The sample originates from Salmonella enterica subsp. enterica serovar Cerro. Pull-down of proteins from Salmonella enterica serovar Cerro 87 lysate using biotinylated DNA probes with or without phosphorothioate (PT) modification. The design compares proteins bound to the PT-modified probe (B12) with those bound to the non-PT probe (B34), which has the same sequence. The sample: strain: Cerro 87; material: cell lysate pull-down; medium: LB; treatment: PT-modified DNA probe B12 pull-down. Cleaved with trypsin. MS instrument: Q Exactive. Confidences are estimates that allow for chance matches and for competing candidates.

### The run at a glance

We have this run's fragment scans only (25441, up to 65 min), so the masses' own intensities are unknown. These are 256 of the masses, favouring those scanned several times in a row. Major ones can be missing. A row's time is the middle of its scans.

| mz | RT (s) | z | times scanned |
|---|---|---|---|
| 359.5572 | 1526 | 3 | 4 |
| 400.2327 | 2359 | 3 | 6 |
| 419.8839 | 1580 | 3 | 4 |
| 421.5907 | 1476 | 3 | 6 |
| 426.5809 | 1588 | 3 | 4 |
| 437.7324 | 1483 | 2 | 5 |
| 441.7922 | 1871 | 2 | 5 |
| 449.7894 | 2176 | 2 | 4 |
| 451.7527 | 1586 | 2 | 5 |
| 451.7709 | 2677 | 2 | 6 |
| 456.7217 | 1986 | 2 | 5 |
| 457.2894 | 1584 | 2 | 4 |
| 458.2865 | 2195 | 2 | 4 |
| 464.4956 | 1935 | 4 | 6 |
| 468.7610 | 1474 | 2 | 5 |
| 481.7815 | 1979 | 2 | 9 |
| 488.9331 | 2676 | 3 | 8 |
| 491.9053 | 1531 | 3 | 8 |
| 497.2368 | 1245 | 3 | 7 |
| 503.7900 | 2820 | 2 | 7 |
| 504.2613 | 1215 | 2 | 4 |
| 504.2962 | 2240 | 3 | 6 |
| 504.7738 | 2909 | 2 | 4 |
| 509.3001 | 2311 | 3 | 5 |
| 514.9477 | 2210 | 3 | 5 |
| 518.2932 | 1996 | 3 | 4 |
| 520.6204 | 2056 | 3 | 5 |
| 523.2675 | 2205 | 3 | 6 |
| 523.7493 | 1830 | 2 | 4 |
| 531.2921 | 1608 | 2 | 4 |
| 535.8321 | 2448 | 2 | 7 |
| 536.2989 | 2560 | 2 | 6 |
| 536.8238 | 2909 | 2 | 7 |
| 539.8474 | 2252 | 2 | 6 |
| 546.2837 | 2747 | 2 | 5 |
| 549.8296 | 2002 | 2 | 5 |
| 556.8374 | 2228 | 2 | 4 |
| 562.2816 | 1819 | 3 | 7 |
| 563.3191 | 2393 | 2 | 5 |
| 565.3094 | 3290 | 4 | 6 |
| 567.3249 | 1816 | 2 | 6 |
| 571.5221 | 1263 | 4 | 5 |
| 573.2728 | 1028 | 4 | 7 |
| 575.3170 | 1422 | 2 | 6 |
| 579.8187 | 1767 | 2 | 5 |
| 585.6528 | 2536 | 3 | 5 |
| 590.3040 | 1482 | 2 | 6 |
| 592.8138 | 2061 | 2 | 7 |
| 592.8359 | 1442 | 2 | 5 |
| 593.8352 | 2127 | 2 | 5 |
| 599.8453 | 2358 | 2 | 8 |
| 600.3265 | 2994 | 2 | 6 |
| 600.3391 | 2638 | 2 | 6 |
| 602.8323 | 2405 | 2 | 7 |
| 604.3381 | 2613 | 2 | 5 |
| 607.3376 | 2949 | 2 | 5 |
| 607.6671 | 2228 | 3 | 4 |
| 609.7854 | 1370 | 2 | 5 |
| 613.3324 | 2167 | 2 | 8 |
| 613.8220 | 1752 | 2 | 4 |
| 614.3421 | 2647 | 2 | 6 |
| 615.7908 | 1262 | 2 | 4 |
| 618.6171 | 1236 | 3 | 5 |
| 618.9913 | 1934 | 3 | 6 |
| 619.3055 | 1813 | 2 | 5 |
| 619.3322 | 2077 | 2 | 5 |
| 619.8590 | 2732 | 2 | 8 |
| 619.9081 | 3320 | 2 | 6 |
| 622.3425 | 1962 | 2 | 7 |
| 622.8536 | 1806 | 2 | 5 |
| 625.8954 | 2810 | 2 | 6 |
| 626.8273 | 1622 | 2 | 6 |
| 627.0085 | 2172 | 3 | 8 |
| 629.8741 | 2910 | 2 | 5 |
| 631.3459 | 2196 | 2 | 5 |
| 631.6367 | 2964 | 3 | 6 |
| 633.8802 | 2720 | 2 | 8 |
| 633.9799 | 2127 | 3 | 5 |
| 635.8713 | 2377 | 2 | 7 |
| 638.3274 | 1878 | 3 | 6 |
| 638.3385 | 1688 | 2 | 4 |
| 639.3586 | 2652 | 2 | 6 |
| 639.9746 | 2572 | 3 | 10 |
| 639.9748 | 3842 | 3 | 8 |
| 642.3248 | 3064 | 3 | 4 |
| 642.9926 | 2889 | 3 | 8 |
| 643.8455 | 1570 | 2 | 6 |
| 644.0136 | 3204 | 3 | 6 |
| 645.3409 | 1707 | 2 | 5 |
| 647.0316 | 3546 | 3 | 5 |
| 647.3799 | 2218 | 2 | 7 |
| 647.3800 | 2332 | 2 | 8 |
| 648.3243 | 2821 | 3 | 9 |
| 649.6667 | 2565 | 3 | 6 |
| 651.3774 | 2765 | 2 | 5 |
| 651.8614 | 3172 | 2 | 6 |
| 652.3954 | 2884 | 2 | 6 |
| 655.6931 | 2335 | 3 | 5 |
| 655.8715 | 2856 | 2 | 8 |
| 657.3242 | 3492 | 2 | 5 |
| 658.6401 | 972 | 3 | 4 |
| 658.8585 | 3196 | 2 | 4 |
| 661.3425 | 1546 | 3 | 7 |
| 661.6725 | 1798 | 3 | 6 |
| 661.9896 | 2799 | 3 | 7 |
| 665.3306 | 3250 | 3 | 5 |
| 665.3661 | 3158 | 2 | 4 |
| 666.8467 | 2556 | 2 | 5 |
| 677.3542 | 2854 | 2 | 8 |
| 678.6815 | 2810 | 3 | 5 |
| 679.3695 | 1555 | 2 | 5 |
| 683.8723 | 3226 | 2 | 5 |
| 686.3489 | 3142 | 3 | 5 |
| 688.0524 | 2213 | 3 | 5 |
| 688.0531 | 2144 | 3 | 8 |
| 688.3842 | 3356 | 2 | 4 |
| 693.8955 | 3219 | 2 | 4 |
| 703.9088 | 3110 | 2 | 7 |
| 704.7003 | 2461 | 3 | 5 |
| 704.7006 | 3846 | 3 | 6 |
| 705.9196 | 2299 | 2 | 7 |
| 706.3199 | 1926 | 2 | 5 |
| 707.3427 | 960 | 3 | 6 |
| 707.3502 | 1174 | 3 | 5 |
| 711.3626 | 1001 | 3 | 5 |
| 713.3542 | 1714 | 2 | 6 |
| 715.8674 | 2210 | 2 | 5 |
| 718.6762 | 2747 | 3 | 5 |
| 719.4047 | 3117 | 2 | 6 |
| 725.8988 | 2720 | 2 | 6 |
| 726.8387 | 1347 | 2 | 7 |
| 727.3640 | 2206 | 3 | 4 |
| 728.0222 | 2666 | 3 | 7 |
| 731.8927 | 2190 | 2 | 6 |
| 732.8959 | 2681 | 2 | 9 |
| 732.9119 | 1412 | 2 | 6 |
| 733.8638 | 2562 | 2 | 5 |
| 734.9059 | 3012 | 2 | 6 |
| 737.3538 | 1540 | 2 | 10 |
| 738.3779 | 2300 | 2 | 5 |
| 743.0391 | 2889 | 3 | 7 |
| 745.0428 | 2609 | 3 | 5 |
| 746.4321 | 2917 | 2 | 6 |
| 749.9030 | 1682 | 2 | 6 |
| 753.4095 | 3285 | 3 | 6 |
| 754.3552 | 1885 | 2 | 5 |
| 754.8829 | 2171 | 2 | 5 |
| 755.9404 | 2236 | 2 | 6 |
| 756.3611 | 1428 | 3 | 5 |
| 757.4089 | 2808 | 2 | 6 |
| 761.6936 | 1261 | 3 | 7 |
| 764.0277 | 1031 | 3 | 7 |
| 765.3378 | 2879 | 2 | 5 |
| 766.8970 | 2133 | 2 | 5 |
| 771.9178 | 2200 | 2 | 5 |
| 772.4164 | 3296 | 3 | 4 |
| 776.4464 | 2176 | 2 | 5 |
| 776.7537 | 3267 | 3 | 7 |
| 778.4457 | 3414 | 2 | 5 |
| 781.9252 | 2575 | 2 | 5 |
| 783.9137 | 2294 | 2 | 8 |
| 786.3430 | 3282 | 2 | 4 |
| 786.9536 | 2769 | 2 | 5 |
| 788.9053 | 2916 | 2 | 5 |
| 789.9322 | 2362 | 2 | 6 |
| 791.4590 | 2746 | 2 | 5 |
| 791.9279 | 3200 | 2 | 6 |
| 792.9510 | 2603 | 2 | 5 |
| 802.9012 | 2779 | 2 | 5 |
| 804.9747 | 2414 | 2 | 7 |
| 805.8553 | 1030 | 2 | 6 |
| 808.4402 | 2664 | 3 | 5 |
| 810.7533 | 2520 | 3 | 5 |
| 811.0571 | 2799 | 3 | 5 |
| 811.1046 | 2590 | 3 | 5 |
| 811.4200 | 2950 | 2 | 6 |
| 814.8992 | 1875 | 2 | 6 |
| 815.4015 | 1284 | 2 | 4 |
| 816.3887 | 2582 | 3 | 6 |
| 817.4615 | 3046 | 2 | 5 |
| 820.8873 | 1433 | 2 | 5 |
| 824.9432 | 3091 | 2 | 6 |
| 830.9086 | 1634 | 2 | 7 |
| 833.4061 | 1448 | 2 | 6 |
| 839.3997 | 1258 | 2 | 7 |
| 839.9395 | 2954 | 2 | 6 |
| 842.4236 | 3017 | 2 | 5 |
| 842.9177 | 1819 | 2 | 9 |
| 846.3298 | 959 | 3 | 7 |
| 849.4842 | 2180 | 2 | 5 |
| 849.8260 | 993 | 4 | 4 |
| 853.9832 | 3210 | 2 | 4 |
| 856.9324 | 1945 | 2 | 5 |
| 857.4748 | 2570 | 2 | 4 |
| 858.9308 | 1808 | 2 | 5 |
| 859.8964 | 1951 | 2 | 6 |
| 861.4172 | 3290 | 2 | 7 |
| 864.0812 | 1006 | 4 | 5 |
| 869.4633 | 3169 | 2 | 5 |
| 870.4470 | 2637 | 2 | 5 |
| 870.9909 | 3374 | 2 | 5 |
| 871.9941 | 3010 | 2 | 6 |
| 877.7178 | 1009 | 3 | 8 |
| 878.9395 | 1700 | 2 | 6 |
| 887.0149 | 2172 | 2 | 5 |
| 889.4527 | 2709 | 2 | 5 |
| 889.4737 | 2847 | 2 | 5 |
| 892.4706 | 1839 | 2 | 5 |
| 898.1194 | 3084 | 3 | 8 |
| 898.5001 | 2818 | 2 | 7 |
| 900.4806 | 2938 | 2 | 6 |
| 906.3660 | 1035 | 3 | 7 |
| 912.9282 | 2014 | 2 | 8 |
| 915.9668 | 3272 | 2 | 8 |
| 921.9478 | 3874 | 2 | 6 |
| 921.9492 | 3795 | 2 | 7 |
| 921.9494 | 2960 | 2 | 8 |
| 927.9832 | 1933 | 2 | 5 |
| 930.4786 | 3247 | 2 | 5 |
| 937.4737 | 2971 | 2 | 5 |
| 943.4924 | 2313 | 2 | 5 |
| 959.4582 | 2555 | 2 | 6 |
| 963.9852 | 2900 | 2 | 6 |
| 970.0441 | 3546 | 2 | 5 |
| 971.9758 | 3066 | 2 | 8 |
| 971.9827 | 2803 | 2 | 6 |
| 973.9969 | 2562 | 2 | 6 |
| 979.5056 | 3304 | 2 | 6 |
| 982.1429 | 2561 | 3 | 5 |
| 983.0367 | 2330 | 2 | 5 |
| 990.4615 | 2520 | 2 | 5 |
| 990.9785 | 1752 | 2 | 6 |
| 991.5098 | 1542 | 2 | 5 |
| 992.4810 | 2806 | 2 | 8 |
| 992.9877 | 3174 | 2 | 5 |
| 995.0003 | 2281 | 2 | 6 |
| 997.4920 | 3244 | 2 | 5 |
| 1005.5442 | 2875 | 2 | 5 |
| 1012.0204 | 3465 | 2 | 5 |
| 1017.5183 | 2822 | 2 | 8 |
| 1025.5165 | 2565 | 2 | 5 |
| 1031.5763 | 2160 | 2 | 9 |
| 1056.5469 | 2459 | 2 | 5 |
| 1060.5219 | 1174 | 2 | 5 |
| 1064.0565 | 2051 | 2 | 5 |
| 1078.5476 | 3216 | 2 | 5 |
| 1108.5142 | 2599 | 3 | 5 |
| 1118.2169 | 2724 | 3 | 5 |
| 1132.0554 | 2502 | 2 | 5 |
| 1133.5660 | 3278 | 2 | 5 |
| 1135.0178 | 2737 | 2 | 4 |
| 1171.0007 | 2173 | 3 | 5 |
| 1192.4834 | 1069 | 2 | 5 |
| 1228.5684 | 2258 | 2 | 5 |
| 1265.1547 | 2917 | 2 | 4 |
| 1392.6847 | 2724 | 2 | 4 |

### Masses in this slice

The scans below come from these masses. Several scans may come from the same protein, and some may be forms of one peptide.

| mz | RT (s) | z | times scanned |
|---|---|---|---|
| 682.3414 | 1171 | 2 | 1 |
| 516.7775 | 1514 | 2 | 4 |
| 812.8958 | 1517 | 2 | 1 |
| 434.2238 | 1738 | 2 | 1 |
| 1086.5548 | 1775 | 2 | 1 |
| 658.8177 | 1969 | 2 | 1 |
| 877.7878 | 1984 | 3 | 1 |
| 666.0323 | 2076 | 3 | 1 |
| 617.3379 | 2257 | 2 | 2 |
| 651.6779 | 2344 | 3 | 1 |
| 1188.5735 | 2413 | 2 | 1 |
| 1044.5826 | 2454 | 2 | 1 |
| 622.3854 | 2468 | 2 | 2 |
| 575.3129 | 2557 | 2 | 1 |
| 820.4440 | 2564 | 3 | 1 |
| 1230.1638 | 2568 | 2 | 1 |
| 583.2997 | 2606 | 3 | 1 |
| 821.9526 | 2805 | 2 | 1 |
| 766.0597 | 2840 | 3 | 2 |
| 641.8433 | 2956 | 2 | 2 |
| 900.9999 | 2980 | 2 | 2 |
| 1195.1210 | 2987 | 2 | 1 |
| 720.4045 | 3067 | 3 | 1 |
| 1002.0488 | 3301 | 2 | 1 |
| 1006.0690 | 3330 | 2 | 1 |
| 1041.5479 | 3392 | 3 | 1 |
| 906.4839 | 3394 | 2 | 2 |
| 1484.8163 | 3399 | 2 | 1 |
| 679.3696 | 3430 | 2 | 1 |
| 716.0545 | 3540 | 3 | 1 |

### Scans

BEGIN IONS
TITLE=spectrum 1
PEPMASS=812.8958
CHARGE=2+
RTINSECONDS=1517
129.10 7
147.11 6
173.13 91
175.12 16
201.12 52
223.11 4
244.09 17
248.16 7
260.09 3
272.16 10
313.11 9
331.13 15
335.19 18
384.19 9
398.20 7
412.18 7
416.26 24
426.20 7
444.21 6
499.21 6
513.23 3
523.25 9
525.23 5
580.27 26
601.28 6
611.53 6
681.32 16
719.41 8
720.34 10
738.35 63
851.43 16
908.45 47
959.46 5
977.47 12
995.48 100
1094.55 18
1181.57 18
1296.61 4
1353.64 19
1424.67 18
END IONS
Best match: SIAGDSVSGLGTGGMSTK (prob. 99%)
Fragment matches: 147.11 = y1 +K, 248.16 = y2 +T, 335.19 = y3 +S, 523.25 = y5 +GM, 580.27 = y6 +G, 681.32 = y7 +T, 738.35 = y8 +G, 851.43 = y9 +L, 908.45 = y10 +G, 995.48 = y11 +S, 1094.55 = y12 +V, 1181.57 = y13 +S, 1296.61 = y14 +D, 1353.64 = y15 +G, 1424.67 = y16 +A, 201.12 = b2 +SI, 272.16 = b3 +A, 444.21 = b5 +GD, 129.10 = y1-H2O, 720.34 = y8-H2O, 977.47 = y11-H2O, 426.20 = b5-H2O, 513.23 = b6-H2O, 173.13 = a2, 244.09 = AGD internal, 260.09 = GDS internal, 331.13 = AGDS internal

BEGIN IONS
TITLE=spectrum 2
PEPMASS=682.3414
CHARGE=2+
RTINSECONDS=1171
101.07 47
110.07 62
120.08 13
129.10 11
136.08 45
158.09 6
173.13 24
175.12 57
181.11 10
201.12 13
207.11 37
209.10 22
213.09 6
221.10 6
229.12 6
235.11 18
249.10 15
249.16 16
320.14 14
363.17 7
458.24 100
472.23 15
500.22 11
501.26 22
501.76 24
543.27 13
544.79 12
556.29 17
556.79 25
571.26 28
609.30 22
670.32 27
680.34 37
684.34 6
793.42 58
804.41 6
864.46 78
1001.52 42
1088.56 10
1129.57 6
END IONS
Best match: no reliable match

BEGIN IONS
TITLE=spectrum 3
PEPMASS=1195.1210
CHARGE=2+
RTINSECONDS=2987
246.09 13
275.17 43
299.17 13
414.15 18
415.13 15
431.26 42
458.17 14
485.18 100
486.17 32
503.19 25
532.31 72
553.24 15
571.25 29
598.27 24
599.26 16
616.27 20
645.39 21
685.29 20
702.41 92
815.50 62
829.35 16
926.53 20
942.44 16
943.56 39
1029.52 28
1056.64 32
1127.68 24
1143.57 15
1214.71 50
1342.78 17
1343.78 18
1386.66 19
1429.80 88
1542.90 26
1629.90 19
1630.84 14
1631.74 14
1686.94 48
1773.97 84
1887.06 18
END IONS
Best match: EGMNALSGSISQSALQLGITGVGAK (prob. 99%)
Fragment matches: 275.17 = y3 +GAK, 431.26 = y5 +GV, 532.31 = y6 +T, 645.39 = y7 +I, 702.41 = y8 +G, 815.50 = y9 +L, 943.56 = y10 +Q, 1056.64 = y11 +L, 1127.68 = y12 +A, 1214.71 = y13 +S, 1342.78 = y14 +Q, 1429.80 = y15 +S, 1686.94 = y18 +GSI, 1773.97 = y19 +S, 1887.06 = y20 +L, 503.19 = b5, 616.27 = b6 +L, 926.53 = y10-NH3, 414.15 = b4-H2O, 415.13 = b4-NH3, 485.18 = b5-H2O, 598.27 = b6-H2O, 685.29 = b7-H2O, 829.35 = b9-H2O, 942.44 = b10-H2O, 246.09 = MN internal, 299.17 = NAL internal, 1343.78 = y14 iso1

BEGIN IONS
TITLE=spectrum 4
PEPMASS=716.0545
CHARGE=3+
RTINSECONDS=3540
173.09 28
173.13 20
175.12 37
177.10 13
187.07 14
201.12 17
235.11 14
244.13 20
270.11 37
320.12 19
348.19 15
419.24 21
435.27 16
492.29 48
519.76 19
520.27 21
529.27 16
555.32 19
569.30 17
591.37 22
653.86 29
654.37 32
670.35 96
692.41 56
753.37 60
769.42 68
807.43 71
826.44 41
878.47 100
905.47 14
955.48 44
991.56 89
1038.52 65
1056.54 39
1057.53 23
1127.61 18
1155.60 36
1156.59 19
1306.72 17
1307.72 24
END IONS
Best match: RIDVADVGETVLADTVGFIR (prob. 99%)
Fragment matches: 175.12 = y1 +R, 435.27 = y3 +FI, 492.29 = y4 +G, 591.37 = y5 +V, 692.41 = y6 +T, 807.43 = y7 +D, 878.47 = y8 +A, 991.56 = y9 +L, 670.35 = b6, 769.42 = b7 +V, 826.44 = b8 +G, 955.48 = b9 +E, 1056.54 = b10 +T, 1155.60 = b11 +V, 1038.52 = b10-H2O, 519.76 = b10-H2O 2+, 569.30 = b11-H2O 2+, 1127.61 = a11, 173.13 = TV-CO internal, 187.07 = AD internal, 201.12 = TV internal, 520.27 = b10-H2O 2+ iso1

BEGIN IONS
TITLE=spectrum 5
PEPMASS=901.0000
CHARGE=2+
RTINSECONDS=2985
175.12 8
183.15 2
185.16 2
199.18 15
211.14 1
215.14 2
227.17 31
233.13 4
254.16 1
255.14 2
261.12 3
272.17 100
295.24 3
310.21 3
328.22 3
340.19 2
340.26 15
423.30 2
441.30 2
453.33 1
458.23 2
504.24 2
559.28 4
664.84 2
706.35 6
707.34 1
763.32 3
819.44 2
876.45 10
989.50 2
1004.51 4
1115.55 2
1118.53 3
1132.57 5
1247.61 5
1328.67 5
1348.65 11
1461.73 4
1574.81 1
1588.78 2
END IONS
Best match: LLLLTDQQGLFTADPR (prob. 99%)
Fragment matches: 175.12 = y1 +R, 272.17 = y2 +P, 458.23 = y4 +AD, 559.28 = y5 +T, 706.35 = y6 +F, 819.44 = y7 +L, 876.45 = y8 +G, 1004.51 = y9 +Q, 1132.57 = y10 +Q, 1247.61 = y11 +D, 1348.65 = y12 +T, 1461.73 = y13 +L, 1574.81 = y14 +L, 227.17 = b2 +LL, 340.26 = b3 +L, 254.16 = y2-H2O, 255.14 = y2-NH3, 1115.55 = y10-NH3, 199.18 = a2, 215.14 = LT internal, 310.21 = LLT-H2O internal, 328.22 = LLT internal, 441.30 = LLLT internal

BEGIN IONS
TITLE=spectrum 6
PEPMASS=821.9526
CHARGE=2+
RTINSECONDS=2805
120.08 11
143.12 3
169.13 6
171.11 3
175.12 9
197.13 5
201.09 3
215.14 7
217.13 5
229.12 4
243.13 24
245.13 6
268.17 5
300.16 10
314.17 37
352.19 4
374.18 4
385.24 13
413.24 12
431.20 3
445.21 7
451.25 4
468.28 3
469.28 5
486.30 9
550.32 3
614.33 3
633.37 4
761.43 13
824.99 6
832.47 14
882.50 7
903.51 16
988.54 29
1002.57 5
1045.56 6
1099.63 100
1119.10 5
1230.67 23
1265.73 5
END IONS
Best match: LEAVMPVAAGAFPLTR (prob. 99%)
Fragment matches: 175.12 = y1 +R, 486.30 = y4 +PLT, 633.37 = y5 +F, 761.43 = y7 +GA, 832.47 = y8 +A, 903.51 = y9 +A, 1002.57 = y10 +V, 1099.63 = y11 +P, 550.32 = y11 2+, 1230.67 = y12 +M, 243.13 = b2 +LE, 314.17 = b3 +A, 413.24 = b4 +V, 469.28 = y4-NH3, 215.14 = a2, 385.24 = a4, 143.12 = AV-CO internal, 169.13 = PV-CO internal, 171.11 = AV internal, 197.13 = PV internal, 201.09 = EA internal, 217.13 = FP-CO internal, 245.13 = FP internal, 268.17 = PVA internal, 300.16 = EAV internal, 431.20 = EAVM internal, 120.08 = immonium F

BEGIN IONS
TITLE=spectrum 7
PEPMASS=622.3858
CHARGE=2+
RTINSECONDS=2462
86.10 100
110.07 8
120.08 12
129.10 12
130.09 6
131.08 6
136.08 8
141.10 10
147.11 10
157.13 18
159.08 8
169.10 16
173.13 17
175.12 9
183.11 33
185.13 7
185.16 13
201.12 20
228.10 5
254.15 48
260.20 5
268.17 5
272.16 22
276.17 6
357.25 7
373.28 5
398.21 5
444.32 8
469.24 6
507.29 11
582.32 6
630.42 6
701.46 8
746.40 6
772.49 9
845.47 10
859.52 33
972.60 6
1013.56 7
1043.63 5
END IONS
Best match: ISAISAASVALLK (prob. 99%)
Fragment matches: 147.11 = y1 +K, 260.20 = y2 +L, 373.28 = y3 +L, 444.32 = y4 +A, 630.42 = y6 +SV, 701.46 = y7 +A, 772.49 = y8 +A, 859.52 = y9 +S, 972.60 = y10 +I, 1043.63 = y11 +A, 201.12 = b2 +IS, 272.16 = b3 +A, 129.10 = y1-H2O, 130.09 = y1-NH3, 183.11 = b2-H2O, 254.15 = b3-H2O, 173.13 = a2, 131.08 = SA-CO internal, 157.13 = AI-CO internal, 159.08 = SA internal, 185.13 = AI internal, 86.10 = immonium L/I

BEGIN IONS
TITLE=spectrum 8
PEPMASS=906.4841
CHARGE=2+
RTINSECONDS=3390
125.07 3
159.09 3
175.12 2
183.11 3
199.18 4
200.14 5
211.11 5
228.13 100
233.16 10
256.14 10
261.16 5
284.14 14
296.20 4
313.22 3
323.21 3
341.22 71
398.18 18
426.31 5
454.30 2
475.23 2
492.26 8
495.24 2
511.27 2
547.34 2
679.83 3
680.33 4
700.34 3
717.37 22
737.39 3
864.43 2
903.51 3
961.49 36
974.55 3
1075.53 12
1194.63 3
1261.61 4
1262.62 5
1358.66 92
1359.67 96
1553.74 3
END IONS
Best match: INLIPWNPFPGAPYGR (prob. 99%)
Fragment matches: 175.12 = y1 +R, 492.26 = y4 +PYG, 717.37 = y7 +PGA, 864.43 = y8 +F, 961.49 = y9 +P, 1075.53 = y10 +N, 1261.61 = y11 +W, 1358.66 = y12 +P, 679.83 = y12 2+, 228.13 = b2 +IN, 341.22 = b3 +L, 454.30 = b4 +I, 475.23 = y4-NH3, 700.34 = y7-NH3, 211.11 = b2-NH3, 323.21 = b3-H2O, 200.14 = a2, 313.22 = a3, 426.31 = a4, 256.14 = PW-CO internal, 284.14 = PW internal, 398.18 = PWN internal, 495.24 = PWNP internal, 511.27 = IPWN internal, 159.09 = immonium W, 680.33 = y12 2+ iso1, 1262.62 = y11 iso1, 1359.67 = y12 iso1

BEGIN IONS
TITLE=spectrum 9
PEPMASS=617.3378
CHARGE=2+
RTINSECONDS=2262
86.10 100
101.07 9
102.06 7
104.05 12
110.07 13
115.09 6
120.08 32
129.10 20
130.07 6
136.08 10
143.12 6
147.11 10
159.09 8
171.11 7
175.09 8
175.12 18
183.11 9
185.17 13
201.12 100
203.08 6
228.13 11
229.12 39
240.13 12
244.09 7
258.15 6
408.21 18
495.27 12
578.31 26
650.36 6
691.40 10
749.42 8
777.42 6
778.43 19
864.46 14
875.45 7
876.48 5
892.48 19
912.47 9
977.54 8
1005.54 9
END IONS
Best match: DILNSIGISSSK (prob. 99%)
Fragment matches: 147.11 = y1 +K, 408.21 = y4 +SSS, 578.31 = y6 +GI, 691.40 = y7 +I, 778.43 = y8 +S, 892.48 = y9 +N, 229.12 = b2 +DI, 129.10 = y1-H2O, 875.45 = y9-NH3, 201.12 = a2, 143.12 = IG-CO internal, 171.11 = IG internal, 228.13 = LN internal, 240.13 = SIG-H2O internal, 258.15 = SIG internal, 86.10 = immonium L/I

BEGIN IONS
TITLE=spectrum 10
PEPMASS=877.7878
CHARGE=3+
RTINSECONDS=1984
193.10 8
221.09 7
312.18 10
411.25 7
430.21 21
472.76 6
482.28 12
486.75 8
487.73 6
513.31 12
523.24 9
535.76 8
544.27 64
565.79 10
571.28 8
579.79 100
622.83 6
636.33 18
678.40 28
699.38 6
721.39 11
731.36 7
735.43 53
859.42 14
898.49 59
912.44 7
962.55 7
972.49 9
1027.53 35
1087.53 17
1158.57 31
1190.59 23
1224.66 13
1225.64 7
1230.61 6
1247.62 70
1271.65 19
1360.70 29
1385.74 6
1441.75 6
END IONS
Best match: IAGHHSQQIDAILGYEYGPVAVHR (prob. 99%)
Fragment matches: 312.18 = y2 +HR, 411.25 = y3 +V, 482.28 = y4 +A, 678.40 = y6 +PV, 735.43 = y7 +G, 898.49 = y8 +Y, 1027.53 = y9 +E, 1190.59 = y10 +Y, 1247.62 = y11 +G, 1360.70 = y12 +L, 731.36 = b7, 859.42 = b8 +Q, 430.21 = b8 2+, 486.75 = b9 2+ +I, 1087.53 = b10 +D, 544.27 = b10 2+, 1158.57 = b11 +A, 579.79 = b11 2+, 1271.65 = b12 +I, 636.33 = b12 2+, 1441.75 = b14 +LG, 721.39 = b14 2+, 535.76 = b10-NH3 2+, 571.28 = b11-NH3 2+, 193.10 = GY-CO internal, 221.09 = GY internal

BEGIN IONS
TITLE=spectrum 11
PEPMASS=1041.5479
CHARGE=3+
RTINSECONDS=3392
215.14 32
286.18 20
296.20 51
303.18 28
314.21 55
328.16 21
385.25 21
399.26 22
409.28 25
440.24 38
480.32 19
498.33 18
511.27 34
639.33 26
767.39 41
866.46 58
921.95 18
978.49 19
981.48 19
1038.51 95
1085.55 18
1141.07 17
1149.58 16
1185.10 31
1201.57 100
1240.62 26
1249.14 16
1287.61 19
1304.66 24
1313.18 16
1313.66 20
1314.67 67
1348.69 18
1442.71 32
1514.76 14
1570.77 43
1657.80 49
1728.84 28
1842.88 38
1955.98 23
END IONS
Best match: VLTLAQQAQTLLNASGAQLYGDVQQAHQR (prob. 99%)
Fragment matches: 303.18 = y2 +QR, 440.24 = y3 +H, 511.27 = y4 +A, 639.33 = y5 +Q, 767.39 = y6 +Q, 866.46 = y7 +V, 981.48 = y8 +D, 1038.51 = y9 +G, 1201.57 = y10 +Y, 1314.67 = y11 +L, 1442.71 = y12 +Q, 1570.77 = y14 +GA, 1657.80 = y15 +S, 1728.84 = y16 +A, 1842.88 = y17 +N, 921.95 = y17 2+, 1955.98 = y18 +L, 978.49 = y18 2+, 1085.55 = y20 2+ +TL, 1149.58 = y21 2+ +Q, 1185.10 = y22 2+ +A, 1249.14 = y23 2+ +Q, 1348.69 = y25 2+ +AQ, 314.21 = b3 +VLT, 498.33 = b5 +LA, 1141.07 = y21-NH3 2+, 1240.62 = y23-NH3 2+, 1304.66 = y24-NH3 2+, 296.20 = b3-H2O, 409.28 = b4-H2O, 480.32 = b5-H2O, 215.14 = LT internal, 286.18 = TLA internal, 328.16 = AQQ internal, 399.26 = LTLA internal

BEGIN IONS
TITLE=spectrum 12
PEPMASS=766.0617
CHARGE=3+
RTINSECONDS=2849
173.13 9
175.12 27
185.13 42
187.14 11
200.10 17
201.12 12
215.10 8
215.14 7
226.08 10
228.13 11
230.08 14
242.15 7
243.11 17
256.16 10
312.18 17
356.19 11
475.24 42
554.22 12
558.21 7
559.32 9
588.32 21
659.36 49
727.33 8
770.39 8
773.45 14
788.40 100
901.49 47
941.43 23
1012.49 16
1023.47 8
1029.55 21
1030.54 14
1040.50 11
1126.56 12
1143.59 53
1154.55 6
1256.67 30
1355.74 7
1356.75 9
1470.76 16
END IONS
Best match: LAAQNDNVDVINQIEAIYHR (prob. 99%)
Fragment matches: 175.12 = y1 +R, 312.18 = y2 +H, 475.24 = y3 +Y, 588.32 = y4 +I, 659.36 = y5 +A, 788.40 = y6 +E, 901.49 = y7 +I, 1029.55 = y8 +Q, 1143.59 = y9 +N, 1256.67 = y10 +I, 1355.74 = y11 +V, 1470.76 = y12 +D, 185.13 = b2 +LA, 256.16 = b3 +A, 727.33 = b7, 941.43 = b9 +VD, 1040.50 = b10 +V, 770.39 = y6-H2O, 1126.56 = y9-NH3, 1012.49 = y17-NH3 2+, 1023.47 = b10-NH3, 200.10 = AQ internal, 215.10 = VD internal, 228.13 = IN internal, 230.08 = ND internal, 242.15 = QI internal, 243.11 = QN internal, 356.19 = INQ internal, 1356.75 = y11 iso1

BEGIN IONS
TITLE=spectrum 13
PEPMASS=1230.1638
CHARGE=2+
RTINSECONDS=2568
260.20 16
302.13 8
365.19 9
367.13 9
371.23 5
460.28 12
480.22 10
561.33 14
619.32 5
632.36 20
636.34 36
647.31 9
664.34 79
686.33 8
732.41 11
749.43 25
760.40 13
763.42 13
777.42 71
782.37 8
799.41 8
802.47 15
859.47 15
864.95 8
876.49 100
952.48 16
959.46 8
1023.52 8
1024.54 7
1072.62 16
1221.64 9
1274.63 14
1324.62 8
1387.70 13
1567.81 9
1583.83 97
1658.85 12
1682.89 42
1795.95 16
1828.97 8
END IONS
Best match: ALLDNHIVPVINENDAVATAEIK (prob. 99%)
Fragment matches: 260.20 = y2 +IK, 460.28 = y4 +AE, 561.33 = y5 +T, 632.36 = y6 +A, 802.47 = y8 +AV, 1387.70 = y13, 1583.83 = y15 +PV, 1682.89 = y16 +V, 664.34 = b6, 777.42 = b7 +I, 876.49 = b8 +V, 1072.62 = b10 +PV, 864.95 = b16 2+, 371.23 = y3-H2O, 647.31 = b6-NH3, 760.40 = b7-NH3, 859.47 = b8-NH3, 636.34 = a6, 749.43 = a7, 1221.64 = precursor-NH3 2+, 302.13 = TAE internal, 365.19 = NHI internal, 367.13 = DNH internal, 480.22 = LDNH internal

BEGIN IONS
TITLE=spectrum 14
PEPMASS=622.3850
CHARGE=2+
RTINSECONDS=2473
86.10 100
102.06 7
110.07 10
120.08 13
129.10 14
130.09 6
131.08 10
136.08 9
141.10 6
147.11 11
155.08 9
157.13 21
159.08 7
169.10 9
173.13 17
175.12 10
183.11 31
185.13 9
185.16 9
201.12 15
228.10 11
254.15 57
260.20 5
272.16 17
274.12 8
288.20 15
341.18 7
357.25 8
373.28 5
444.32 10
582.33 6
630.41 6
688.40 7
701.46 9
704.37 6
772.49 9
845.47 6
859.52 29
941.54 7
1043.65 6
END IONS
The same precursor as scan 7 and at about the same time. The peaks in common include scan 7's y2, y3, y4, y6, y7, y8, y9 and y11.
Best match: ISAISAASVALLK (prob. 99%)
Fragment matches: 147.11 = y1 +K, 260.20 = y2 +L, 373.28 = y3 +L, 444.32 = y4 +A, 630.41 = y6 +SV, 701.46 = y7 +A, 772.49 = y8 +A, 859.52 = y9 +S, 1043.65 = y11 +AI, 201.12 = b2 +IS, 272.16 = b3 +A, 129.10 = y1-H2O, 130.09 = y1-NH3, 183.11 = b2-H2O, 254.15 = b3-H2O, 173.13 = a2, 131.08 = SA-CO internal, 157.13 = AI-CO internal, 159.08 = SA internal, 185.13 = AI internal, 86.10 = immonium L/I

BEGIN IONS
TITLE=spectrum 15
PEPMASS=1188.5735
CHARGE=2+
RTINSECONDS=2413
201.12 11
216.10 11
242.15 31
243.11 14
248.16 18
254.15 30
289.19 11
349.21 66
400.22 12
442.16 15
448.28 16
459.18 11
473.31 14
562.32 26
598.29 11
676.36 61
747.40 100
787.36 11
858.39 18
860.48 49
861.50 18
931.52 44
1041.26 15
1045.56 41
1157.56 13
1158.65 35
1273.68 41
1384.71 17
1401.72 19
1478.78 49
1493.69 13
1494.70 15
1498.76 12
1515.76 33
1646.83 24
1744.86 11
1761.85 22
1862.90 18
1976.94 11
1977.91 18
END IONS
Best match: ASIQNTDMNQDLNALANNVTTK (prob. 99%)
Fragment matches: 248.16 = y2 +TK, 349.21 = y3 +T, 448.28 = y4 +V, 562.32 = y5 +N, 676.36 = y6 +N, 747.40 = y7 +A, 860.48 = y8 +L, 931.52 = y9 +A, 1045.56 = y10 +N, 1158.65 = y11 +L, 1273.68 = y12 +D, 1515.76 = y14 +NQ, 1646.83 = y15 +M, 1761.85 = y16 +D, 1862.90 = y17 +T, 1976.94 = y18 +N, 400.22 = b4, 1384.71 = y13-NH3, 1498.76 = y14-NH3, 254.15 = b3-H2O, 201.12 = SI internal, 216.10 = NT internal, 242.15 = IQ internal, 243.11 = QN internal, 459.18 = QNTD internal

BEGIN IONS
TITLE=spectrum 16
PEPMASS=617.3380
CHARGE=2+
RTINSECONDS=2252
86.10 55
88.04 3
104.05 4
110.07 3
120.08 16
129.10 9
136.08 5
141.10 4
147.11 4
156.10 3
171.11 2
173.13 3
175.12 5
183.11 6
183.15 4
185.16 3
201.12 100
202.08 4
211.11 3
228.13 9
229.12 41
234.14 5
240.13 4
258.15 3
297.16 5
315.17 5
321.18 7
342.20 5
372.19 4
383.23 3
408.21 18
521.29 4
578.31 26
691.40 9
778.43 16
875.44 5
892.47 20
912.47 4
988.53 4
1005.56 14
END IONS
Same precursor as scan 9 and at about the same time. Recurring here: that scan's b2, y1, y4, y6, y7, y8 and y9.
Best match: DILNSIGISSSK (prob. 99%)
Fragment matches: 147.11 = y1 +K, 234.14 = y2 +S, 321.18 = y3 +S, 408.21 = y4 +S, 521.29 = y5 +I, 578.31 = y6 +G, 691.40 = y7 +I, 778.43 = y8 +S, 892.47 = y9 +N, 1005.56 = y10 +L, 229.12 = b2 +DI, 342.20 = b3 +L, 129.10 = y1-H2O, 875.44 = y9-NH3, 988.53 = y10-NH3, 211.11 = b2-H2O, 88.04 = a1, 201.12 = a2, 171.11 = IG internal, 202.08 = NS internal, 228.13 = LN internal, 240.13 = SIG-H2O internal, 258.15 = SIG internal, 297.16 = LNS-H2O internal, 315.17 = LNS internal, 372.19 = NSIG internal, 86.10 = immonium L/I

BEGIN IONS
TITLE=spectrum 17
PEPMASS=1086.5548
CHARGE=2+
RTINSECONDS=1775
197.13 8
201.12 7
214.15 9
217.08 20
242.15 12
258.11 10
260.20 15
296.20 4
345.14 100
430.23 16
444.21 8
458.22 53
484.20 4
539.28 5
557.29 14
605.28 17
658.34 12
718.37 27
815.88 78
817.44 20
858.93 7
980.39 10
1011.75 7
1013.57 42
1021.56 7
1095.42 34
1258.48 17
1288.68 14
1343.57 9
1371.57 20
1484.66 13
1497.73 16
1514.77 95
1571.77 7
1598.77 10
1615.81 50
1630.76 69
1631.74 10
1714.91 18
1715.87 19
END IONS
Best match: SEQIVTPESSTPVVLNNETK (prob. 99%)
Fragment matches: 605.28 = y5, 718.37 = y6 +L, 817.44 = y7 +V, 1013.57 = y9 +PV, 1288.68 = y12 +SST, 1514.77 = y14 +PE, 1615.81 = y15 +T, 1714.91 = y16 +V, 217.08 = b2 +SE, 345.14 = b3 +Q, 458.22 = b4 +I, 557.29 = b5 +V, 658.34 = b6 +T, 1497.73 = y14-NH3, 1598.77 = y15-NH3, 539.28 = b5-H2O, 430.23 = a4, 197.13 = PV internal, 201.12 = VT internal, 214.15 = QI-CO internal, 242.15 = QI internal, 258.11 = EQ internal, 296.20 = PVV internal

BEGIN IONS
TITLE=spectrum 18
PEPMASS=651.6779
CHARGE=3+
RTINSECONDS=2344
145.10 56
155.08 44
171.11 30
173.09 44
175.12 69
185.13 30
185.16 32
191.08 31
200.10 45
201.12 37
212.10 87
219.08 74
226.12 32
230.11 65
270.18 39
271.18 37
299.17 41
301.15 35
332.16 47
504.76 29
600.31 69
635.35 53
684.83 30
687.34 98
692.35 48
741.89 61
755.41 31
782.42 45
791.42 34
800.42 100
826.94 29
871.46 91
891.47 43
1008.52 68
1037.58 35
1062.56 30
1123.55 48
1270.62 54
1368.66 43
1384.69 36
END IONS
Best match: ATGAAVVLFDHALSPAQER (prob. 99%)
Fragment matches: 175.12 = y1 +R, 600.31 = y5, 687.34 = y6 +S, 800.42 = y7 +L, 871.46 = y8 +A, 1008.52 = y9 +H, 504.76 = y9 2+, 1123.55 = y10 +D, 1270.62 = y11 +F, 692.35 = y12 2+ +L, 741.89 = y13 2+ +V, 791.42 = y14 2+ +V, 826.94 = y15 2+ +A, 173.09 = b2 +AT, 230.11 = b3 +G, 301.15 = b4 +A, 782.42 = y7-H2O, 155.08 = b2-H2O, 212.10 = b3-H2O, 145.10 = a2, 171.11 = AV internal, 185.13 = AL internal, 200.10 = AQ internal, 201.12 = LS internal, 270.18 = AVV internal, 299.17 = GAAV internal

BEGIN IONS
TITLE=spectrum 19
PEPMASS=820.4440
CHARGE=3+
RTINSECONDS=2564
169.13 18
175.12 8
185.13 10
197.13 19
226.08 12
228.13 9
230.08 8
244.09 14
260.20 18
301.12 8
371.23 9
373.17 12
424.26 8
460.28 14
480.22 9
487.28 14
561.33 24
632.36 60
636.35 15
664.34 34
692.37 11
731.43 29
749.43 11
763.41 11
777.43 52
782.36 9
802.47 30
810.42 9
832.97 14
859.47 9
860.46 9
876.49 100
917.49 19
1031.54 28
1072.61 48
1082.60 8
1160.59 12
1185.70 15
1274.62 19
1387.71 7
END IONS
The same neutral mass as scan 13, in a different charge state and at about the same time. Shared peaks include that scan's b8, b10, y2, y4, y5, y6, y8 and y13.
Best match: ALLDNHIVPVINENDAVATAEIK (prob. 99%)
Fragment matches: 260.20 = y2 +IK, 460.28 = y4 +AE, 561.33 = y5 +T, 632.36 = y6 +A, 731.43 = y7 +V, 802.47 = y8 +A, 917.49 = y9 +D, 1031.54 = y10 +N, 1160.59 = y11 +E, 1274.62 = y12 +N, 1387.71 = y13 +I, 185.13 = b2 +AL, 664.34 = b6, 777.43 = b7 +I, 876.49 = b8 +V, 487.28 = b9 2+ +P, 1072.61 = b10 +V, 1185.70 = b11 +I, 371.23 = y3-H2O, 859.47 = b8-NH3, 763.41 = b14-NH3 2+, 636.35 = a6, 749.43 = a7, 169.13 = VP-CO internal, 197.13 = VP internal, 226.08 = NE-H2O internal, 228.13 = IN internal, 230.08 = DN internal, 244.09 = NE internal, 301.12 = NDA internal, 373.17 = ATAE internal, 424.26 = PVIN internal, 480.22 = LDNH internal

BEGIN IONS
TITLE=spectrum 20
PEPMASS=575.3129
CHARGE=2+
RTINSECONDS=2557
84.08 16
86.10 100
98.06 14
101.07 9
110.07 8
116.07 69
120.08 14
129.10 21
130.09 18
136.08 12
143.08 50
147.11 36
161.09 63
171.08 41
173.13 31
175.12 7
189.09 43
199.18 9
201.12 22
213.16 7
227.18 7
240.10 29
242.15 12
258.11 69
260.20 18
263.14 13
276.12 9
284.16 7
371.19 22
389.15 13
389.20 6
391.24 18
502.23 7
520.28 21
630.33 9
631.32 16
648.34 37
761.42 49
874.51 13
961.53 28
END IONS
Best match: STSLIQEMLK (prob. 99%)
Fragment matches: 147.11 = y1 +K, 260.20 = y2 +L, 391.24 = y3 +M, 520.28 = y4 +E, 648.34 = y5 +Q, 761.42 = y6 +I, 874.51 = y7 +L, 961.53 = y8 +S, 189.09 = b2 +ST, 276.12 = b3 +S, 389.20 = b4 +L, 129.10 = y1-H2O, 130.09 = y1-NH3, 630.33 = y5-H2O, 631.32 = y5-NH3, 171.08 = b2-H2O, 258.11 = b3-H2O, 371.19 = b4-H2O, 161.09 = a2, 173.13 = SL-CO internal, 199.18 = LI-CO internal, 201.12 = SL internal, 227.18 = LI internal, 242.15 = IQ internal, 389.15 = QEM internal, 502.23 = IQEM internal, 84.08 = immonium K-NH3, 86.10 = immonium L/I, 101.07 = immonium Q

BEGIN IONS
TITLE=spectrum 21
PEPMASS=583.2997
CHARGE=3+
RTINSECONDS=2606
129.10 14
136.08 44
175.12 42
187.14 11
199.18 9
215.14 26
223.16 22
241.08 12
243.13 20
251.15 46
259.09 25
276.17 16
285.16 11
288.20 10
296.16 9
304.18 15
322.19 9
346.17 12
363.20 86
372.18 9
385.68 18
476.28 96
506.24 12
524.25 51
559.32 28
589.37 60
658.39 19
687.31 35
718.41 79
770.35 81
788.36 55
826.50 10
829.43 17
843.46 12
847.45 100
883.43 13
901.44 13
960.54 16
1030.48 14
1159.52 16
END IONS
Best match: HLASDYTIEEILSTR (prob. 99%)
Fragment matches: 175.12 = y1 +R, 276.17 = y2 +T, 363.20 = y3 +S, 476.28 = y4 +L, 589.37 = y5 +I, 718.41 = y6 +E, 847.45 = y7 +E, 960.54 = y8 +I, 251.15 = b2 +HL, 322.19 = b3 +A, 524.25 = b5 +SD, 687.31 = b6 +Y, 788.36 = b7 +T, 901.44 = b8 +I, 1030.48 = b9 +E, 1159.52 = b10 +E, 346.17 = y3-NH3, 829.43 = y7-H2O, 304.18 = b3-H2O, 506.24 = b5-H2O, 770.35 = b7-H2O, 385.68 = b7-H2O 2+, 883.43 = b8-H2O, 223.16 = a2, 187.14 = TI-CO internal, 215.14 = TI internal, 241.08 = EE-H2O internal, 243.13 = IE internal, 259.09 = EE internal, 372.18 = IEE internal, 136.08 = immonium Y

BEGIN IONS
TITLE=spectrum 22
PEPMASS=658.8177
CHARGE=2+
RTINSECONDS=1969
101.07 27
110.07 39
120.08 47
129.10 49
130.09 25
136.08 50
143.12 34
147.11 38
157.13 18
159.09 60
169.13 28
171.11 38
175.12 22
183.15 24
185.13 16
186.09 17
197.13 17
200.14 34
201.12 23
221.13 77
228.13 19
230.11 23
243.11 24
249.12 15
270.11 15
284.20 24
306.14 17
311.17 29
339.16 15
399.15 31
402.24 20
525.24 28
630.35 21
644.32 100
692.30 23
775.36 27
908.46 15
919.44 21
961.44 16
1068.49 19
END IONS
Best match: QGGIWMPGDEVK (prob. 99%)
Fragment matches: 147.11 = y1 +K, 644.32 = y6, 775.36 = y7 +M, 961.44 = y8 +W, 186.09 = b2 +QG, 243.11 = b3 +G, 129.10 = y1-H2O, 130.09 = y1-NH3, 339.16 = b4-NH3, 525.24 = b5-NH3, 101.07 = a1, 228.13 = GGI internal, 270.11 = PGD internal, 399.15 = PGDE internal, 159.09 = immonium W

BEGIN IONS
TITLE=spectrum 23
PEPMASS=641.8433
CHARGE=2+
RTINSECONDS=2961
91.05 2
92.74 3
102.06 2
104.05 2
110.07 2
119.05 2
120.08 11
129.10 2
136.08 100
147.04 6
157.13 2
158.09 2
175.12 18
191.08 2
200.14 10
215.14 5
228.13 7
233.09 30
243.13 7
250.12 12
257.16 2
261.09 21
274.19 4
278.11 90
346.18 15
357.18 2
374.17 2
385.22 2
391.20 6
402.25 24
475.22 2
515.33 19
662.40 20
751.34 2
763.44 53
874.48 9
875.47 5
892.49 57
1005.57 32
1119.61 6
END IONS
Best match: YNIETFLGAVR (prob. 99%)
Fragment matches: 175.12 = y1 +R, 274.19 = y2 +V, 402.25 = y4 +GA, 515.33 = y5 +L, 662.40 = y6 +F, 763.44 = y7 +T, 892.49 = y8 +E, 1005.57 = y9 +I, 1119.61 = y10 +N, 278.11 = b2 +YN, 391.20 = b3 +I, 158.09 = y1-NH3, 257.16 = y2-NH3, 385.22 = y4-NH3, 874.48 = y8-H2O, 875.47 = y8-NH3, 261.09 = b2-NH3, 374.17 = b3-NH3, 751.34 = b6-NH3, 250.12 = a2, 200.14 = NI-CO internal, 215.14 = IE-CO internal, 228.13 = NI internal, 243.13 = IE internal, 357.18 = NIE internal, 102.06 = immonium E, 120.08 = immonium F, 136.08 = immonium Y

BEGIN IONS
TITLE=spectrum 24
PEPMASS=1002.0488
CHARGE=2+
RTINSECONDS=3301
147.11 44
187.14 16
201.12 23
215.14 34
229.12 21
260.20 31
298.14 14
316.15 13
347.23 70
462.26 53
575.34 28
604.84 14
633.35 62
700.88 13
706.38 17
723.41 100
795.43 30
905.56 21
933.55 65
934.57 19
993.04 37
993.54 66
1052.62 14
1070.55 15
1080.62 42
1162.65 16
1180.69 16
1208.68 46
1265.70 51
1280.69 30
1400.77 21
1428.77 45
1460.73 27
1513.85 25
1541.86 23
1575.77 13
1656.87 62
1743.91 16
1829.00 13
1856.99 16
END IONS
Best match: RPINLEPIFQGYIDSLK (prob. 99%)
Fragment matches: 147.11 = y1 +K, 260.20 = y2 +L, 347.23 = y3 +S, 462.26 = y4 +D, 575.34 = y5 +I, 795.43 = y7 +GY, 1070.55 = y9 +FQ, 1280.69 = y11 +PI, 723.41 = b6, 933.55 = b8 +PI, 1080.62 = b9 +F, 1208.68 = b10 +Q, 604.84 = b10 2+, 1265.70 = b11 +G, 633.35 = b11 2+, 1428.77 = b12 +Y, 1656.87 = b14 +ID, 1743.91 = b15 +S, 1856.99 = b16 +L, 1829.00 = y16-H2O, 1052.62 = a9, 1400.77 = a12, 993.04 = precursor-H2O 2+, 993.54 = precursor-NH3 2+, 201.12 = SL internal, 229.12 = ID internal

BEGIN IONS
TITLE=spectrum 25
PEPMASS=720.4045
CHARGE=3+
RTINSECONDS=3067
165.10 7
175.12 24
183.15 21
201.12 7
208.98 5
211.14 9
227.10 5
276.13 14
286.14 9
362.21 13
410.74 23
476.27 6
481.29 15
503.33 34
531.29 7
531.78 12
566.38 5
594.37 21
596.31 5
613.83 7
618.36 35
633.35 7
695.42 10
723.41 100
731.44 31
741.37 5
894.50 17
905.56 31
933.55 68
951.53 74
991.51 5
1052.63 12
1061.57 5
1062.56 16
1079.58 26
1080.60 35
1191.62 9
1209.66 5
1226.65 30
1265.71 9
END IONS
Against scan 24, this peptide measures about 156.11 Da heavier. Recurring here: that scan's b6, b8, b11 and b11 2+. Moved by the same mass: scan 24's y3 to 503.33 (y4 here), y4 to 618.36 (y5 here), y5 to 731.44 (y6 here), y7 to 951.53 (y8 here), y9 to 1226.65 (y10 here).
Best match: RPINLEPIFQGYIDSLKR (prob. 99%)
Fragment matches: 175.12 = y1 +R, 503.33 = y4 +SLK, 618.36 = y5 +D, 731.44 = y6 +I, 894.50 = y7 +Y, 951.53 = y8 +G, 476.27 = y8 2+, 1079.58 = y9 +Q, 1226.65 = y10 +F, 613.83 = y10 2+, 481.29 = b4, 594.37 = b5 +L, 723.41 = b6 +E, 362.21 = b6 2+, 410.74 = b7 2+ +P, 933.55 = b8 +I, 1265.71 = b11 +FQG, 633.35 = b11 2+, 1061.57 = y9-H2O, 1062.56 = y9-NH3, 531.29 = y9-H2O 2+, 531.78 = y9-NH3 2+, 566.38 = a5, 695.42 = a6, 905.56 = a8, 183.15 = PI-CO internal, 201.12 = SL internal, 211.14 = PI internal, 227.10 = EP internal, 276.13 = FQ internal

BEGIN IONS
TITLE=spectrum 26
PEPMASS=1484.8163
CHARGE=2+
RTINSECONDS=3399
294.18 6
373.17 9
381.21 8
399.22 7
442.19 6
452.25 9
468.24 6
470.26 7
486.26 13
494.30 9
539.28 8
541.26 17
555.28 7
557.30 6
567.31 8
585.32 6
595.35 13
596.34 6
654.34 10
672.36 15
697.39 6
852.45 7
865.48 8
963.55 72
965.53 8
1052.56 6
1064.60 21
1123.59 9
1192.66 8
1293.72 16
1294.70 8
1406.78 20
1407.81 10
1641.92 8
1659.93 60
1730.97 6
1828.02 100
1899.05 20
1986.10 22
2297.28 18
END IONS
Best match: VSDLGLSPTLSAPAPGVLTQTPGTITSFLK (prob. 90%)
Fragment matches: 494.30 = y4, 595.35 = y5 +T, 963.55 = y9, 1064.60 = y10 +T, 1192.66 = y11 +Q, 1406.78 = y13 +LT, 1659.93 = y16 +PGV, 1730.97 = y17 +A, 1828.02 = y18 +P, 1899.05 = y19 +A, 1986.10 = y20 +S, 2297.28 = y23 +PTL, 585.32 = b6, 672.36 = b7 +S, 1641.92 = y16-H2O, 567.31 = b6-H2O, 654.34 = b7-H2O, 852.45 = b9-H2O, 965.53 = b10-H2O, 1052.56 = b11-H2O, 1123.59 = b12-H2O, 373.17 = SDLG internal, 399.22 = DLGL internal, 470.26 = PTLSA internal, 557.30 = PGTITS internal, 596.34 = PGVLTQ internal

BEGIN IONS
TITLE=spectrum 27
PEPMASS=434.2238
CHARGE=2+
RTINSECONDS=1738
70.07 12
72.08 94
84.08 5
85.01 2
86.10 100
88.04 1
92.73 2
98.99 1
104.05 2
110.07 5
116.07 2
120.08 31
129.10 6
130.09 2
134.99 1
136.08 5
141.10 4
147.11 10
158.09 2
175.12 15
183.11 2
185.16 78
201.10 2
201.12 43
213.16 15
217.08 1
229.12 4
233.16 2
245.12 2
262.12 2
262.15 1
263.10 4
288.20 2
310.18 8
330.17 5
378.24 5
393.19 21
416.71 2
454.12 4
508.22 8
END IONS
Best match: VLFDMSR (prob. 80%) / anything else (prob. 20%)
Fragment matches: 175.12 = y1 +R, 262.15 = y2 +S, 393.19 = y3 +M, 508.22 = y4 +D, 213.16 = b2 +VL, 158.09 = y1-NH3, 245.12 = y2-NH3, 185.16 = a2, 263.10 = FD internal, 72.08 = immonium V, 86.10 = immonium L/I, 88.04 = immonium D, 104.05 = immonium M, 120.08 = immonium F

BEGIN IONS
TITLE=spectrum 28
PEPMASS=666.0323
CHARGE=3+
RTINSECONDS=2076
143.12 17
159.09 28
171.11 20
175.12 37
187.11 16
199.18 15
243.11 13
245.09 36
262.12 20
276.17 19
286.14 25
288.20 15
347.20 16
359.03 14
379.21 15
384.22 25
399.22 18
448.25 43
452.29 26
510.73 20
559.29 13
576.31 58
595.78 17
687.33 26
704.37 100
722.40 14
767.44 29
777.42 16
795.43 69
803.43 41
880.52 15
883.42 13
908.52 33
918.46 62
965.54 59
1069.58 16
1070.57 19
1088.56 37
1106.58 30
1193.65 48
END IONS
Best match: EGIREPILGLDVQQTATR (prob. 99%)
Fragment matches: 175.12 = y1 +R, 276.17 = y2 +T, 347.20 = y3 +A, 448.25 = y4 +T, 576.31 = y5 +Q, 704.37 = y6 +Q, 803.43 = y7 +V, 918.46 = y8 +D, 1088.56 = y10 +GL, 795.43 = b7, 908.52 = b8 +L, 965.54 = b9 +G, 1193.65 = b11 +LD, 559.29 = y5-NH3, 777.42 = b7-H2O, 767.44 = a7, 880.52 = a8, 143.12 = GI-CO internal, 171.11 = GI internal, 286.14 = GLD internal, 399.22 = LGLD internal

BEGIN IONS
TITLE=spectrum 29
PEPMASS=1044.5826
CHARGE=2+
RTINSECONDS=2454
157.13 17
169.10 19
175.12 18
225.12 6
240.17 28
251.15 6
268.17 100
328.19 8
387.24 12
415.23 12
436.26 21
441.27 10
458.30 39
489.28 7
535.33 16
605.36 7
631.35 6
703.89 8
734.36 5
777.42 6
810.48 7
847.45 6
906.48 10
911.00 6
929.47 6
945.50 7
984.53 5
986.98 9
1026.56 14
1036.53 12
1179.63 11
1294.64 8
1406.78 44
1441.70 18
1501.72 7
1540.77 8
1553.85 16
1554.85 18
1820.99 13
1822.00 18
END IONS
Best match: not identified

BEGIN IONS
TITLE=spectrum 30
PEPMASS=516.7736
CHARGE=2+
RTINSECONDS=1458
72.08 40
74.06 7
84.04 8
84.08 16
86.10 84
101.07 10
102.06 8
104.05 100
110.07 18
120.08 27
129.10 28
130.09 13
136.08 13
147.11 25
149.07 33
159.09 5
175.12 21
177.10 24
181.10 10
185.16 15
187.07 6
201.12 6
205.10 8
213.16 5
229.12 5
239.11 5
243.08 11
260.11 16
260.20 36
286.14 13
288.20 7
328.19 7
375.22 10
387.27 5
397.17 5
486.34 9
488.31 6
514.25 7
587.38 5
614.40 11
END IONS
Best match: MQGEVIDIK (prob. 99%)
Fragment matches: 147.11 = y1 +K, 260.20 = y2 +I, 375.22 = y3 +D, 488.31 = y4 +I, 587.38 = y5 +V, 260.11 = b2 +MQ, 129.10 = y1-H2O, 130.09 = y1-NH3, 243.08 = b2-NH3, 185.16 = VI-CO internal, 187.07 = GE internal, 201.12 = EV-CO internal, 213.16 = VI internal, 229.12 = EV internal, 286.14 = GEV internal, 328.19 = VID internal, 72.08 = immonium V, 84.04 = immonium E-H2O, 84.08 = immonium K-NH3, 86.10 = immonium L/I, 101.07 = immonium Q, 102.06 = immonium E, 104.05 = immonium M

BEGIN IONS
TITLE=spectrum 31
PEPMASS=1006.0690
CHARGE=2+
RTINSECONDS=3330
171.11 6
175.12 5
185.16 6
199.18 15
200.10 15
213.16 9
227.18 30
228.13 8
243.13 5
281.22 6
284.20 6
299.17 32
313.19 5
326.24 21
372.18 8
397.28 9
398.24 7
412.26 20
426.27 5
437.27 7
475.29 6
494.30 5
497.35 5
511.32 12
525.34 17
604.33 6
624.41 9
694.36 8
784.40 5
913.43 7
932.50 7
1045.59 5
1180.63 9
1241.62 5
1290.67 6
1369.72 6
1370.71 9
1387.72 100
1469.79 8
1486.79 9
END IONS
Best match: ILVAQVPGGMLTNLESQLK (prob. 99%)
Fragment matches: 475.29 = y4, 604.33 = y5 +E, 932.50 = y8 +TNL, 1045.59 = y9 +L, 1290.67 = y12 +GGM, 1387.72 = y13 +P, 694.36 = y13 2+, 1486.79 = y14 +V, 227.18 = b2 +IL, 326.24 = b3 +V, 397.28 = b4 +A, 525.34 = b5 +Q, 624.41 = b6 +V, 1369.72 = y13-H2O, 1370.71 = y13-NH3, 199.18 = a2, 497.35 = a5, 171.11 = VA internal, 185.16 = LV-CO internal, 200.10 = AQ internal, 213.16 = LV internal, 228.13 = QV internal, 243.13 = LE internal, 284.20 = LVA internal, 299.17 = VAQ internal, 398.24 = VAQV internal, 412.26 = LVAQ internal

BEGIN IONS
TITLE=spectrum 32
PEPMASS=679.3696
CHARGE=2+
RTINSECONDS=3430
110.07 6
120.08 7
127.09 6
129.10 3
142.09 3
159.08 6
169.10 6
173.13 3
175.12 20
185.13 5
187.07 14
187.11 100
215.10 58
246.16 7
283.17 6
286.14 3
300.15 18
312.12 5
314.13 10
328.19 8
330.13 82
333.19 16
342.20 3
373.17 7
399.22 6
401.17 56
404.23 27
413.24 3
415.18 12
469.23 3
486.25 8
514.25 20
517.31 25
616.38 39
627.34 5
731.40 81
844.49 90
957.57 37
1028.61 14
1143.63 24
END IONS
Best match: DVDALIDVLASAR (prob. 99%)
Fragment matches: 175.12 = y1 +R, 246.16 = y2 +A, 333.19 = y3 +S, 404.23 = y4 +A, 517.31 = y5 +L, 616.38 = y6 +V, 731.40 = y7 +D, 844.49 = y8 +I, 957.57 = y9 +L, 1028.61 = y10 +A, 1143.63 = y11 +D, 215.10 = b2 +DV, 330.13 = b3 +D, 401.17 = b4 +A, 514.25 = b5 +L, 627.34 = b6 +I, 312.12 = b3-H2O, 187.11 = a2, 373.17 = a4, 486.25 = a5, 159.08 = AS internal, 185.13 = AL internal, 187.07 = DA internal, 286.14 = VDA internal, 300.15 = DAL internal, 328.19 = IDV internal, 342.20 = LID internal, 399.22 = VDAL internal, 413.24 = DALI internal

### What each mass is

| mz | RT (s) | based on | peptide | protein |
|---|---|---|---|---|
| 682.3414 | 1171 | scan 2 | not assigned | - |
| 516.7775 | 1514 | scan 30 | MQGEVIDIK | rlmN |
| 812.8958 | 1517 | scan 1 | SIAGDSVSGLGTGGMSTK | proB |
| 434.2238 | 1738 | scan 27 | VLFDMSR (uncertain) | FadR family transcriptional regulator (A0A2T9QF33), if the peptide is right |
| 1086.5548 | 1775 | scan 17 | SEQIVTPESSTPVVLNNETK | rlmN |
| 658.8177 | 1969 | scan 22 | QGGIWMPGDEVK | glpB |
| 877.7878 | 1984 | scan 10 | IAGHHSQQIDAILGYEYGPVAVHR | proB |
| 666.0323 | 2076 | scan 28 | EGIREPILGLDVQQTATR | glpB |
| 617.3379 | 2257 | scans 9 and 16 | DILNSIGISSSK | sctB1 |
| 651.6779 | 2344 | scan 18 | ATGAAVVLFDHALSPAQER | hflX |
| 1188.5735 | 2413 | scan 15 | ASIQNTDMNQDLNALANNVTTK | sctB1 |
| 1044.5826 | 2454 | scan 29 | not assigned | - |
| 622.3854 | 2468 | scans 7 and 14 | ISAISAASVALLK | ubiF |
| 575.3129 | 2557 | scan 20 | STSLIQEMLK | sctB1 |
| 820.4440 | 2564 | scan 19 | ALLDNHIVPVINENDAVATAEIK | proB |
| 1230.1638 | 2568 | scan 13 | ALLDNHIVPVINENDAVATAEIK | proB |
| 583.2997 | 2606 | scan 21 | HLASDYTIEEILSTR | FadR family transcriptional regulator (A0A2T9QF33) |
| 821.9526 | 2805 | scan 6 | LEAVMPVAAGAFPLTR | ubiF |
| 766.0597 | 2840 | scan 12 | LAAQNDNVDVINQIEAIYHR | FadR family transcriptional regulator (A0A2T9QF33) |
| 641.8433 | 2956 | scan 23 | YNIETFLGAVR | rlmN |
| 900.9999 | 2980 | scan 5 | LLLLTDQQGLFTADPR | proB |
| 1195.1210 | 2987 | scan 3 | EGMNALSGSISQSALQLGITGVGAK | sctB1 |
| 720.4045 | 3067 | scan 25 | RPINLEPIFQGYIDSLKR | KRT2 of Homo sapiens (or a close relative), a contaminant |
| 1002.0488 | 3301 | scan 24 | RPINLEPIFQGYIDSLK | KRT2 of Homo sapiens (or a close relative), a contaminant |
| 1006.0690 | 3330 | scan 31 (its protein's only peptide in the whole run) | ILVAQVPGGMLTNLESQLK | oadA1 (rests on one peptide) |
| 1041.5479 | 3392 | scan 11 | VLTLAQQAQTLLNASGAQLYGDVQQAHQR | glpB |
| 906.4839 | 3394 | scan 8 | INLIPWNPFPGAPYGR | rlmN |
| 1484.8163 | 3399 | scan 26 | VSDLGLSPTLSAPAPGVLTQTPGTITSFLK | sctB1 |
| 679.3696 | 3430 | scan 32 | DVDALIDVLASAR | ubiF |
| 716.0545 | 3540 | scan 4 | RIDVADVGETVLADTVGFIR | hflX |

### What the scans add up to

- Scans 1, 5, 10, 13 and 19: 4 peptides of Glutamate 5-kinase (proB, P65792). These scans cover residues 123-145, 165-180, 200-217 and 338-361 of its 367 residues.
- Scans 3, 9, 15, 16, 20 and 26: 5 peptides of SPI-1 type 3 secretion system translocon protein SctB (sctB1, P0CL47). These scans cover residues 34-97, 169-193 and 378-387 of its 409 residues.
- Scans 4 and 18: 2 peptides of GTPase HflX (hflX, A0A2T9QDA8). These scans cover residues 72-90 and 238-257 of its 426 residues.
- Scans 6, 7, 14 and 32: 3 peptides of 2-octaprenyl-3-methyl-6-methoxy-1,4-benzoquinol hydroxylase (ubiF, A0A2T9QA98). These scans cover residues 52-64, 257-272 and 307-319 of its 391 residues.
- Scans 8, 17, 23 and 30: 4 peptides of Dual-specificity RNA methyltransferase RlmN (rlmN, Q8Z4P2). These scans cover residues 2-21, 256-266, 310-325 and 378-386 of its 388 residues.
- Scans 11, 22 and 28: 3 peptides of Anaerobic glycerol-3-phosphate dehydrogenase subunit B (glpB, Q8ZNG4). These scans cover residues 84-112, 269-280 and 324-341 of its 419 residues.
- Scans 12 and 21: 2 peptides of FadR family transcriptional regulator (A6E75_11665, A0A2T9QF33). These scans cover residues 119-133 and 143-162 of its 263 residues. Scan 27 may belong here too.
- Scans 24 and 25: 2 peptides of Keratin, type II cytoskeletal 2 epidermal (KRT2, P35908, Homo sapiens), a common contaminant. These scans cover residues 221-238 of its 639 residues.